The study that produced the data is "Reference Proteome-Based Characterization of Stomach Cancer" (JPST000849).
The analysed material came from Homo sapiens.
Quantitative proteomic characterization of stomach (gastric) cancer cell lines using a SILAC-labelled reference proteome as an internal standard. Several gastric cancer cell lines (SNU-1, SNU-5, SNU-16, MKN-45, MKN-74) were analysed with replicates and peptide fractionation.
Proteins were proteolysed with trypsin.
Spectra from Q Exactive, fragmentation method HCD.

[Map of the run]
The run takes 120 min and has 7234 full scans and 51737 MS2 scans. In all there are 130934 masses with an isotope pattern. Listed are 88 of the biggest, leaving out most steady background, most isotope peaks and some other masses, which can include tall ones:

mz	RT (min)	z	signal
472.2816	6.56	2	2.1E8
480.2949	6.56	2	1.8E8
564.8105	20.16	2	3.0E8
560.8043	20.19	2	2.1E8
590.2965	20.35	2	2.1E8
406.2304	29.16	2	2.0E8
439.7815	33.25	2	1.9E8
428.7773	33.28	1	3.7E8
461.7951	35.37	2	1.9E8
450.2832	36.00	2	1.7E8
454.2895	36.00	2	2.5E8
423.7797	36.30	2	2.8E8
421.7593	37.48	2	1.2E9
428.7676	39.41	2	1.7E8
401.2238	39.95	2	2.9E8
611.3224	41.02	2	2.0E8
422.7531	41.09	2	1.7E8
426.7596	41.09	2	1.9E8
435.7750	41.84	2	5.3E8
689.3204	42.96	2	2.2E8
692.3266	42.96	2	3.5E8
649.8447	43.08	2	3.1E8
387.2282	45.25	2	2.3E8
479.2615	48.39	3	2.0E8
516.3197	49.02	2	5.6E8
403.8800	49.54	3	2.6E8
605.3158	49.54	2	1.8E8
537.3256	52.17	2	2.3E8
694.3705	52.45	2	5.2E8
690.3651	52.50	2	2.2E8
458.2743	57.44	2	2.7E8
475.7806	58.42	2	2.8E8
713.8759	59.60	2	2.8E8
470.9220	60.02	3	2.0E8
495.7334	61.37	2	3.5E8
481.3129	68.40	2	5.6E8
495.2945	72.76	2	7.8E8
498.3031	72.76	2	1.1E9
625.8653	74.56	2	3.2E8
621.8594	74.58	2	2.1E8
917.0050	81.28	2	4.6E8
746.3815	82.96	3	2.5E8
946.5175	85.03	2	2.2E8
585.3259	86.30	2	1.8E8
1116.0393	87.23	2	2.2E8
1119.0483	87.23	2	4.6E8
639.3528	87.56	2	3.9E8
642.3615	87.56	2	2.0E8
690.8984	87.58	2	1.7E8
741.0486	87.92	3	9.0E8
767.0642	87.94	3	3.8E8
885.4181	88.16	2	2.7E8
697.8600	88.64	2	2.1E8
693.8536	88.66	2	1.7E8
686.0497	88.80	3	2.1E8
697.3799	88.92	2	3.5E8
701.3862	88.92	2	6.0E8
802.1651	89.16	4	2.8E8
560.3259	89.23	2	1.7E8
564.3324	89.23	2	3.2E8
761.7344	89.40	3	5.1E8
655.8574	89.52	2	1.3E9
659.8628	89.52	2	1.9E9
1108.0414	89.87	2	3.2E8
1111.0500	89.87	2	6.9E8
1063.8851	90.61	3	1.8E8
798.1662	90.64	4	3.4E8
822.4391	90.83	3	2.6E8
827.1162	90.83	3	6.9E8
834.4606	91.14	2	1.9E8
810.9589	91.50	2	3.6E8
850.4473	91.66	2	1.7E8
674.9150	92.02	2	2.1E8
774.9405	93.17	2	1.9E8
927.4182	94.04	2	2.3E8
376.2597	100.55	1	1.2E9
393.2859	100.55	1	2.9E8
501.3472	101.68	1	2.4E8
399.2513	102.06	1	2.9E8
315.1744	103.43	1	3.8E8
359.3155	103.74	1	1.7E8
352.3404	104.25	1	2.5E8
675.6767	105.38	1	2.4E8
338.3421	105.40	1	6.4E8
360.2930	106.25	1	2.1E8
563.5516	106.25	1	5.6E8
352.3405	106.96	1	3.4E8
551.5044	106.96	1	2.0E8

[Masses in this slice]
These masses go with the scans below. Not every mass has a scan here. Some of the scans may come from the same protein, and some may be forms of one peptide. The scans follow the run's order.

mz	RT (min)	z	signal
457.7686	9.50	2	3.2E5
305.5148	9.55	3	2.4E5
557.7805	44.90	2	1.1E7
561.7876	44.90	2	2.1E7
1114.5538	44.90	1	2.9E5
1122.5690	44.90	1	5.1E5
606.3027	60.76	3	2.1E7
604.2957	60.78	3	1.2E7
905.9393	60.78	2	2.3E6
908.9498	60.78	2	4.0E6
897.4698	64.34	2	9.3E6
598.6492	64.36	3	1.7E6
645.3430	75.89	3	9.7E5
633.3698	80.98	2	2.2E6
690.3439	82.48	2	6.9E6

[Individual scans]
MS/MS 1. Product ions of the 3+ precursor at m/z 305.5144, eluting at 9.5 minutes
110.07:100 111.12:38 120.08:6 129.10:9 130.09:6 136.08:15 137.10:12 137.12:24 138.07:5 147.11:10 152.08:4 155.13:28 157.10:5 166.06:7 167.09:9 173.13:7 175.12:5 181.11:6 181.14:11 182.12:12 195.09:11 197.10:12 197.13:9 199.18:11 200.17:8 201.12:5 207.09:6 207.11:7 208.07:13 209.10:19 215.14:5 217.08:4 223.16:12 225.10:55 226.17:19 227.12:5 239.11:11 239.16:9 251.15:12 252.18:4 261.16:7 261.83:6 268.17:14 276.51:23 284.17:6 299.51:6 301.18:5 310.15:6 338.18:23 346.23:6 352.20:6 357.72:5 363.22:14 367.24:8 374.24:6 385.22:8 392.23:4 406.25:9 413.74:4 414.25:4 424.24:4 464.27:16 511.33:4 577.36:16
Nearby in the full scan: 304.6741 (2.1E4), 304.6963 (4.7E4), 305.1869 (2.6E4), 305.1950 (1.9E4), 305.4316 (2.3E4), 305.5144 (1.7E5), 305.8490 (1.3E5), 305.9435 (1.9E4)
Suggested sequence: SHILTHAK(+8.01)
Posterior probability: 0.99
Protein: Transcriptional repressor protein YY1 (YY1, P25490)
Ion assignments: 155.13 is y1, 226.17 is y2, 363.22 is y3, 182.12 is y3++, 464.27 is y4, 577.36 is y5, 414.25 is y7++, 276.51 is y7+++, 225.10 is b2, 338.18 is b3, 137.12 is y1-H2O, 207.09 is b2-H2O, 197.10 is a2, 299.51 is parent-H2O+++, 181.11 is int HA-CO, 197.13 is int LT-H2O, 209.10 is int HA, 215.14 is int LT, 223.16 is int HI-CO, 239.11 is int TH, 251.15 is int HI, 310.15 is int THA, 352.20 is int LTH, 110.07 is imm(H)

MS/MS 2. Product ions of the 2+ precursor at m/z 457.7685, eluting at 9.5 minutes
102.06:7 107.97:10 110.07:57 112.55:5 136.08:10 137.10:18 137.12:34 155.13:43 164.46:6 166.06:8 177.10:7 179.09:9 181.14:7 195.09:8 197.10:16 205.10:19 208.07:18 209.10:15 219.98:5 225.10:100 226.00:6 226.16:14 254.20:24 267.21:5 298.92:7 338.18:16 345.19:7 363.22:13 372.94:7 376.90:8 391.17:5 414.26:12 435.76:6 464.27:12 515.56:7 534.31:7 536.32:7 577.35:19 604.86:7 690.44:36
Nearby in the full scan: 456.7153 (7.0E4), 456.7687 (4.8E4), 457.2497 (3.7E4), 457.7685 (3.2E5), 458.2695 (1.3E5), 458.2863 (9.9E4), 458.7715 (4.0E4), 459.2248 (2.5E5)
The same neutral mass as scan 1, at another charge and at about the same time. Shared peaks include that scan's b2, b3, y1, y2, y3, y4, y5 and y7++.
Suggested sequence: SHILTHAK(+8.01)
Posterior probability: 0.99
Protein: Transcriptional repressor protein YY1 (YY1, P25490)
Ion assignments: 155.13 is y1, 226.16 is y2, 363.22 is y3, 464.27 is y4, 577.35 is y5, 690.44 is y6, 414.26 is y7++, 225.10 is b2, 338.18 is b3, 345.19 is b6++, 137.12 is y1-H2O, 534.31 is b5-H2O, 197.10 is a2, 209.10 is int HA, 110.07 is imm(H)

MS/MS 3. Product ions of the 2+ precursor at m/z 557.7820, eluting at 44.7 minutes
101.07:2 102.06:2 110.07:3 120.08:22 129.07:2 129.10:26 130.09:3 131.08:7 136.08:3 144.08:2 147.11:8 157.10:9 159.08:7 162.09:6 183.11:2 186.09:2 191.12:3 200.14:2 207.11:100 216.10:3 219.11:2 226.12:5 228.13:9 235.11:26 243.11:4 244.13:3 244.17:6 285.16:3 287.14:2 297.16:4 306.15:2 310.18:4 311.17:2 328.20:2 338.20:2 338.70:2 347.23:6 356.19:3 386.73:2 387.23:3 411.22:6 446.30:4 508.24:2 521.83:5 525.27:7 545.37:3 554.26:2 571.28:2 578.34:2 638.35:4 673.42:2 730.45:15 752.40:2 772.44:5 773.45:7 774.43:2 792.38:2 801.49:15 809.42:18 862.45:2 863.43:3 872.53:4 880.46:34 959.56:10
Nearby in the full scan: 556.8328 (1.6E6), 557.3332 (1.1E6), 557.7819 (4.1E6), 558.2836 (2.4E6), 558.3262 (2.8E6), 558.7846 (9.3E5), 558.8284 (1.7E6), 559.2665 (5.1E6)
Suggested sequence: SFAGNLNTYK
Posterior probability: 0.99
Protein: ATP-dependent 6-phosphofructokinase, platelet type (PFKP, Q01813)
Ion assignments: 147.11 is y1, 310.18 is y2, 411.22 is y3, 525.27 is y4, 638.35 is y5, 752.40 is y6, 809.42 is y7, 880.46 is y8, 235.11 is b2, 306.15 is b3, 129.10 is y1-H2O, 130.09 is y1-NH3, 508.24 is y4-NH3, 792.38 is y7-NH3, 863.43 is y8-NH3, 207.11 is a2, 101.07 is int AG-CO, 129.07 is int AG, 191.12 is int FA-CO, 200.14 is int NL-CO, 216.10 is int NT, 219.11 is int FA, 228.13 is int NL, 243.11 is int AGN, 285.16 is int GNL, 356.19 is int AGNL, 120.08 is imm(F), 136.08 is imm(Y)

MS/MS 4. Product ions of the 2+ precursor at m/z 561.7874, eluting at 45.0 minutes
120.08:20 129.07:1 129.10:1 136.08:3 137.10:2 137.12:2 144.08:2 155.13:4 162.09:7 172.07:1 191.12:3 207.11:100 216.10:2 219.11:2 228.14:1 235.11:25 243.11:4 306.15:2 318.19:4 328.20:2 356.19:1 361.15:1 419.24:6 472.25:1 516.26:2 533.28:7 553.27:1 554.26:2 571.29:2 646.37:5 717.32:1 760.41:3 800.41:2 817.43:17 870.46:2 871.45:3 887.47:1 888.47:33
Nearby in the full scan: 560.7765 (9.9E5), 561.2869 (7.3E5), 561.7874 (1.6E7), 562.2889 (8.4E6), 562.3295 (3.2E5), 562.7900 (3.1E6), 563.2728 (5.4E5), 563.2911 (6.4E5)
Compared with scan 3, this peptide measures about 8.01 Da heavier. Recurring here: that scan's b2 and b3. Moved by the same mass: scan 3's y1 to 155.13, y2 to 318.19, y3 to 419.24, y4 to 533.28, y5 to 646.37.
Suggested sequence: SFAGNLNTYK(+8.01)
Posterior probability: 0.99
Protein: ATP-dependent 6-phosphofructokinase, platelet type (PFKP, Q01813)
Ion assignments: 155.13 is y1, 318.19 is y2, 419.24 is y3, 533.28 is y4, 646.37 is y5, 760.41 is y6, 817.43 is y7, 888.47 is y8, 235.11 is b2, 306.15 is b3, 137.12 is y1-H2O, 516.26 is y4-NH3, 800.41 is y7-NH3, 870.46 is y8-H2O, 871.45 is y8-NH3, 207.11 is a2, 553.27 is parent-NH3++, 129.07 is int AG, 172.07 is int GN, 191.12 is int FA-CO, 216.10 is int NT, 219.11 is int FA, 228.14 is int NL, 243.11 is int AGN, 356.19 is int AGNL, 120.08 is imm(F), 136.08 is imm(Y)

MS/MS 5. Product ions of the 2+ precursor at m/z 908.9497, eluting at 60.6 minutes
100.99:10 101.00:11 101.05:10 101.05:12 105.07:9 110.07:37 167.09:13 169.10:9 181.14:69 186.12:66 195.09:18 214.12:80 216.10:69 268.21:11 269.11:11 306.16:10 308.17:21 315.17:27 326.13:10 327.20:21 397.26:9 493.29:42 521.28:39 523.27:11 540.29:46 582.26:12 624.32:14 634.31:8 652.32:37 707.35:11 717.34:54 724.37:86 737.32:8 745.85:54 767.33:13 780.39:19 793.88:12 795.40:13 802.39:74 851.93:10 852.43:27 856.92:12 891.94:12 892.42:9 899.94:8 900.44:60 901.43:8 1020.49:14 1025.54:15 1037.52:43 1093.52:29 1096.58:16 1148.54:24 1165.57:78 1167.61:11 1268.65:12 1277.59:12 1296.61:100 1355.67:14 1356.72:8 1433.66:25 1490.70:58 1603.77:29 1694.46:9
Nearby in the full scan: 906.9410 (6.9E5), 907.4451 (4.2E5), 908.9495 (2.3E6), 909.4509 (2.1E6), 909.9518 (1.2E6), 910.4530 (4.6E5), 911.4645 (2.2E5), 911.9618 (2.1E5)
Suggested sequence: NVLGHMQQGGAPSPFDR(+6.02)
Posterior probability: 0.99
Protein: ATP-dependent 6-phosphofructokinase, platelet type (PFKP, Q01813)
Ion assignments: 181.14 is y1, 540.29 is y4, 724.37 is y6, 795.40 is y7, 852.43 is y8, 1037.52 is y10, 1165.57 is y11, 1296.61 is y12, 1433.66 is y13, 717.34 is y13++, 1490.70 is y14, 745.85 is y14++, 1603.77 is y15, 802.39 is y15++, 851.93 is y16++, 214.12 is b2, 327.20 is b3, 521.28 is b5, 652.32 is b6, 780.39 is b7, 1093.52 is b11, 523.27 is y4-NH3, 707.35 is y6-NH3, 892.42 is y9-NH3, 1020.49 is y10-NH3, 1148.54 is y11-NH3, 793.88 is y15-NH3++, 186.12 is a2, 493.29 is a5, 899.94 is parent-H2O++, 900.44 is parent-NH3++, 167.09 is int GH-CO, 169.10 is int AP, 195.09 is int GH, 269.11 is int HM, 308.17 is int LGH, 326.13 is int GHM, 110.07 is imm(H)

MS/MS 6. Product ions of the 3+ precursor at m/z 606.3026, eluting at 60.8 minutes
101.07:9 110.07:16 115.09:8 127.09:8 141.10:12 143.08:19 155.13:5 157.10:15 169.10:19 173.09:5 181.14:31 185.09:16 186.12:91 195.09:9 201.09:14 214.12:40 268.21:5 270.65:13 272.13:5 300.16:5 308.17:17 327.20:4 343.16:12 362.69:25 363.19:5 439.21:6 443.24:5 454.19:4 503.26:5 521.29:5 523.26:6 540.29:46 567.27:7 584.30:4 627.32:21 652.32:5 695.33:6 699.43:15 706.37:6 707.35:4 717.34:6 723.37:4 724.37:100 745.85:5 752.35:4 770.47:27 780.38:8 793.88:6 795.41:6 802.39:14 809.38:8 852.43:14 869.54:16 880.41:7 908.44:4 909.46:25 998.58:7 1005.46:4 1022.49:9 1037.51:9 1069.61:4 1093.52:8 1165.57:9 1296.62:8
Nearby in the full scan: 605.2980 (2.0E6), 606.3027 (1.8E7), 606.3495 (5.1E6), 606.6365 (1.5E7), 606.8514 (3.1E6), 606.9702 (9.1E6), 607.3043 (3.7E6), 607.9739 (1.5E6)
The same neutral mass as scan 5, in a different charge state and at about the same time. Recurring here: scan 5's y7, y8, y10, y11, y12, y13++, y14++ and y15++.
Suggested sequence: NVLGHMQQGGAPSPFDR(+6.02)
Posterior probability: 0.99
Protein: ATP-dependent 6-phosphofructokinase, platelet type (PFKP, Q01813)
Ion assignments: 181.14 is y1, 443.24 is y3, 540.29 is y4, 270.65 is y4++, 627.32 is y5, 724.37 is y6, 362.69 is y6++, 795.41 is y7, 852.43 is y8, 909.46 is y9, 1037.51 is y10, 1165.57 is y11, 1296.62 is y12, 717.34 is y13++, 745.85 is y14++, 802.39 is y15++, 214.12 is b2, 327.20 is b3, 521.29 is b5, 652.32 is b6, 780.38 is b7, 908.44 is b8, 1022.49 is b10, 1093.52 is b11, 523.26 is y4-NH3, 706.37 is y6-H2O, 707.35 is y6-NH3, 793.88 is y15-NH3++, 1005.46 is b10-NH3, 186.12 is a2, 141.10 is int AP-CO, 157.10 is int PS-CO, 169.10 is int AP, 185.09 is int PS, 195.09 is int GH, 308.17 is int LGH, 439.21 is int LGHM, 454.19 is int GHMQ, 101.07 is imm(Q), 110.07 is imm(H)

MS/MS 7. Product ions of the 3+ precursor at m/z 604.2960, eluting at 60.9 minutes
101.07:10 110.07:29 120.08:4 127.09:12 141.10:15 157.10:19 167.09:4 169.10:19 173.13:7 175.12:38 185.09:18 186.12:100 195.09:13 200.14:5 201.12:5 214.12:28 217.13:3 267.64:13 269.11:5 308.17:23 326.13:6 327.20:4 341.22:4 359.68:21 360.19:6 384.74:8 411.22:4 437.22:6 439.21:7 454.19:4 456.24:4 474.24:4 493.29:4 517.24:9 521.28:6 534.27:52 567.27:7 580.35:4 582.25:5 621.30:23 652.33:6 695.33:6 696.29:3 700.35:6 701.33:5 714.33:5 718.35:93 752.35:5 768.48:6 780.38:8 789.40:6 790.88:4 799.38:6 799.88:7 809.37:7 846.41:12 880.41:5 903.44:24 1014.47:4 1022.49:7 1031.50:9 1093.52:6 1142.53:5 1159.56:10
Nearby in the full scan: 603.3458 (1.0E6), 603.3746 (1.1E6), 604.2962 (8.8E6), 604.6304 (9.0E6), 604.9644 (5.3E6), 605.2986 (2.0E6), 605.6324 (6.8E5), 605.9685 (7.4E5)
Against scan 5, the neutral mass is about 6.02 Da lighter. Shared peaks include scan 5's b2, b3, b5, b6, b7 and b11. Moved by the same mass: scan 5's y1 to 175.12, y4 to 534.27, y6 to 718.35, y7 to 789.40, y8 to 846.41.
Suggested sequence: NVLGHMQQGGAPSPFDR
Posterior probability: 0.99
Protein: ATP-dependent 6-phosphofructokinase, platelet type (PFKP, Q01813)
Ion assignments: 175.12 is y1, 437.22 is y3, 534.27 is y4, 267.64 is y4++, 621.30 is y5, 718.35 is y6, 359.68 is y6++, 789.40 is y7, 846.41 is y8, 903.44 is y9, 1031.50 is y10, 1159.56 is y11, 714.33 is y13++, 799.38 is y15++, 214.12 is b2, 327.20 is b3, 521.28 is b5, 652.33 is b6, 780.38 is b7, 1022.49 is b10, 1093.52 is b11, 517.24 is y4-NH3, 700.35 is y6-H2O, 701.33 is y6-NH3, 1014.47 is y10-NH3, 1142.53 is y11-NH3, 790.88 is y15-NH3++, 186.12 is a2, 493.29 is a5, 141.10 is int AP-CO, 157.10 is int PS-CO, 167.09 is int GH-CO, 169.10 is int AP, 185.09 is int PS, 195.09 is int GH, 269.11 is int HM, 308.17 is int LGH, 326.13 is int GHM, 439.21 is int LGHM, 454.19 is int GHMQ, 101.07 is imm(Q), 110.07 is imm(H), 120.08 is imm(F), 799.88 is y15++ isotope

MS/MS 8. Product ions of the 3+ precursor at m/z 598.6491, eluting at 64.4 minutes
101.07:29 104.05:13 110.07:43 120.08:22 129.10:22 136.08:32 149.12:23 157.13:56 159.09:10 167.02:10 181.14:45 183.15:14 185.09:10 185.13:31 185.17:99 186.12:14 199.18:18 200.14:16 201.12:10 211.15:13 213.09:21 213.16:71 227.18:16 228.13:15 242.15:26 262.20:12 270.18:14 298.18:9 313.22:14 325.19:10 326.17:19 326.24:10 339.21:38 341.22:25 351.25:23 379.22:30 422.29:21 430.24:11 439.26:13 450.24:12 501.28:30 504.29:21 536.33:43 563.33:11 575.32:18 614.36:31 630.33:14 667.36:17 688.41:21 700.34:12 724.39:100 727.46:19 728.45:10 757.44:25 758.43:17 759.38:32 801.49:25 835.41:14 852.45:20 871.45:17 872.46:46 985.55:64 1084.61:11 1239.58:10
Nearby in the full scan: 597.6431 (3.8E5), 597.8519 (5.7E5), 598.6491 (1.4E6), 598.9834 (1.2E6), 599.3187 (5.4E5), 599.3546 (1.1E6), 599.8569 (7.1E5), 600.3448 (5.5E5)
Suggested sequence: AIGVLTSGGDAQGMNAAVR(+6.02)
Posterior probability: 0.99
Protein: ATP-dependent 6-phosphofructokinase, platelet type (PFKP, Q01813) (or a close relative)
Ion assignments: 181.14 is y1, 351.25 is y3, 422.29 is y4, 536.33 is y5, 667.36 is y6, 724.39 is y7, 852.45 is y8, 1239.58 is y13, 185.13 is b2, 242.15 is b3, 341.22 is b4, 871.45 is b10, 835.41 is y8-NH3, 157.13 is a2, 313.22 is a4, 270.18 is int IGV, 101.07 is imm(Q), 104.05 is imm(M)

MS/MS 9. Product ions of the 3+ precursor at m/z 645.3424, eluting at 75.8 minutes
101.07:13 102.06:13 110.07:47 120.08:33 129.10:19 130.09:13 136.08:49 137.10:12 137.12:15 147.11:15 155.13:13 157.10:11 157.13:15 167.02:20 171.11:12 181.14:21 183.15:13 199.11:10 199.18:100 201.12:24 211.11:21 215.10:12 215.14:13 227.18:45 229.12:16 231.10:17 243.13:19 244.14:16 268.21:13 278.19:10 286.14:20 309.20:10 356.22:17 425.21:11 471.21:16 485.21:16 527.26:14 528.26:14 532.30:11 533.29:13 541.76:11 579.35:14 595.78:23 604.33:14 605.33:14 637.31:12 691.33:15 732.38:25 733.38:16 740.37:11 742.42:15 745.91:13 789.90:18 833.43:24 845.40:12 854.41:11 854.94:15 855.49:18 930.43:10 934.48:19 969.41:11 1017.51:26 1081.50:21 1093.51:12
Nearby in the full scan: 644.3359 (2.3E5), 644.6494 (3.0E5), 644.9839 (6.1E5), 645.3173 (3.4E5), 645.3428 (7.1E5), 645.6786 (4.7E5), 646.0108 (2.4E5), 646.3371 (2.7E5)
Suggested sequence: IIEVVDAIM(+15.99)TTAQSHQR(+6.02)
Posterior probability: 0.99
Protein: ATP-dependent 6-phosphofructokinase, platelet type (PFKP, Q01813)
Ion assignments: 181.14 is y1, 309.20 is y2, 533.29 is y4, 732.38 is y6, 833.43 is y7, 934.48 is y8, 740.37 is y13++, 789.90 is y14++, 227.18 is b2, 356.22 is b3, 199.18 is a2, 286.14 is int VDA, 101.07 is imm(Q), 102.06 is imm(E), 110.07 is imm(H)

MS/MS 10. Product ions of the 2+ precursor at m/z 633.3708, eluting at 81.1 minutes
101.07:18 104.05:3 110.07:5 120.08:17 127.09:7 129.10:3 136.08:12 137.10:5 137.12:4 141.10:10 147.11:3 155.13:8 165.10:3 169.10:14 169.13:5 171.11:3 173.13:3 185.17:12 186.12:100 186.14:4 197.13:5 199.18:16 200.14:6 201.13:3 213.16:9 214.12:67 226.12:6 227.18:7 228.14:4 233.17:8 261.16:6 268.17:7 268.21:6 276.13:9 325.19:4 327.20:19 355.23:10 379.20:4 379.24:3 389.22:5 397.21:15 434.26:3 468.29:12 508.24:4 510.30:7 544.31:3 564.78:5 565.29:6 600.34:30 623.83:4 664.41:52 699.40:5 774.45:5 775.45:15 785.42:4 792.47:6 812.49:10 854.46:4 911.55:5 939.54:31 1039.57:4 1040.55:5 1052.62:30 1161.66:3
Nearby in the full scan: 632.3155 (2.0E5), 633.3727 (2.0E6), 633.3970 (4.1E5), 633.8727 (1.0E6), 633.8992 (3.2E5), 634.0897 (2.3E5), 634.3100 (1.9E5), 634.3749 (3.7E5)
Suggested sequence: NVIFQPVAELK(+8.01)
Posterior probability: 0.99
Protein: ATP-dependent 6-phosphofructokinase, platelet type (PFKP, Q01813)
Ion assignments: 155.13 is y1, 268.21 is y2, 468.29 is y4, 664.41 is y6, 792.47 is y7, 939.54 is y8, 1052.62 is y9, 214.12 is b2, 327.20 is b3, 137.12 is y1-H2O, 379.24 is y3-H2O, 775.45 is y7-NH3, 186.12 is a2, 169.13 is int PV-CO, 171.11 is int VA, 185.17 is int VI-CO, 197.13 is int PV, 213.16 is int VI, 226.12 is int QP, 233.17 is int IF-CO, 261.16 is int IF, 268.17 is int PVA, 276.13 is int FQ, 325.19 is int QPV, 389.22 is int IFQ, 397.21 is int PVAE, 510.30 is int PVAEL, 101.07 is imm(Q), 120.08 is imm(F)

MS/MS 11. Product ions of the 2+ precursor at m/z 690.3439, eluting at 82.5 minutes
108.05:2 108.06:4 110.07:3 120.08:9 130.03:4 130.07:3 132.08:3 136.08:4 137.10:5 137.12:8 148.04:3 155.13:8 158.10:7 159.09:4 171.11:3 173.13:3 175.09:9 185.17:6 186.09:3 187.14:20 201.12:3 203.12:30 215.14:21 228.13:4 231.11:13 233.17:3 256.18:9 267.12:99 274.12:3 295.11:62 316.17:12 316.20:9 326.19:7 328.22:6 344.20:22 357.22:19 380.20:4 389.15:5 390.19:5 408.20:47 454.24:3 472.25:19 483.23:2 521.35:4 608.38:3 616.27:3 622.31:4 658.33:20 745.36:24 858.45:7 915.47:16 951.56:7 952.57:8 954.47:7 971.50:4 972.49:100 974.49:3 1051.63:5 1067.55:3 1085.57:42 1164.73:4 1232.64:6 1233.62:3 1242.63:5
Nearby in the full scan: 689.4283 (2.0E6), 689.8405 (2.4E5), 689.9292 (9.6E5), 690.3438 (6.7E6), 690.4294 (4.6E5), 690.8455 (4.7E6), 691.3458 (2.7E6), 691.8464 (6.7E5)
Suggested sequence: M(+15.99)FIGGLSWDTTK(+8.01)
Posterior probability: 0.99
Protein: Heterogeneous nuclear ribonucleoprotein D0 (HNRNPD, Q14103)
Ion assignments: 155.13 is y1, 256.18 is y2, 357.22 is y3, 472.25 is y4, 658.33 is y5, 745.36 is y6, 858.45 is y7, 915.47 is y8, 972.49 is y9, 1085.57 is y10, 1232.64 is y11, 295.11 is b2, 408.20 is b3, 137.12 is y1-H2O, 454.24 is y4-H2O, 954.47 is y9-H2O, 231.11 is b2-CH4SO, 344.20 is b3-CH4SO, 390.19 is b3-H2O, 267.12 is a2, 380.20 is a3, 171.11 is int IG, 173.13 is int LS-CO, 201.12 is int LS, 228.13 is int IGG, 274.12 is int SW, 389.15 is int SWD, 120.08 is imm(F), 159.09 is imm(W)

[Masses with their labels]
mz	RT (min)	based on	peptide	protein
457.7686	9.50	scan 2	SHILTHAK(+8.01)	YY1
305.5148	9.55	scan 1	SHILTHAK(+8.01)	YY1
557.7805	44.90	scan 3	SFAGNLNTYK	PFKP
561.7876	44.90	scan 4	SFAGNLNTYK(+8.01)	PFKP
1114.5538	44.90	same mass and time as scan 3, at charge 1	SFAGNLNTYK	PFKP
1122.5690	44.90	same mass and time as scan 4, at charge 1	SFAGNLNTYK(+8.01)	PFKP
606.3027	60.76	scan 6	NVLGHMQQGGAPSPFDR(+6.02)	PFKP
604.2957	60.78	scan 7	NVLGHMQQGGAPSPFDR	PFKP
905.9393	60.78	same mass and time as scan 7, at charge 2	NVLGHMQQGGAPSPFDR	PFKP
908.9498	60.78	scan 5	NVLGHMQQGGAPSPFDR(+6.02)	PFKP
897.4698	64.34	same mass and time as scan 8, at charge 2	AIGVLTSGGDAQGMNAAVR(+6.02)	PFKP (or a close relative)
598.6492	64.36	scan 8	AIGVLTSGGDAQGMNAAVR(+6.02)	PFKP (or a close relative)
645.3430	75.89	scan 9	IIEVVDAIM(+15.99)TTAQSHQR(+6.02)	PFKP
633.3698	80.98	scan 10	NVIFQPVAELK(+8.01)	PFKP
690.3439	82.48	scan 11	M(+15.99)FIGGLSWDTTK(+8.01)	HNRNPD

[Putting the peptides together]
- Scans 3, 4, 5, 6, 7, 8, 9 and 10: 5 peptides of ATP-dependent 6-phosphofructokinase, platelet type (PFKP, Q01813). These scans cover residues 26-44, 194-210, 386-395, 667-683 and 726-736 of its 784 residues. 1 of the peptides could also come from a close relative.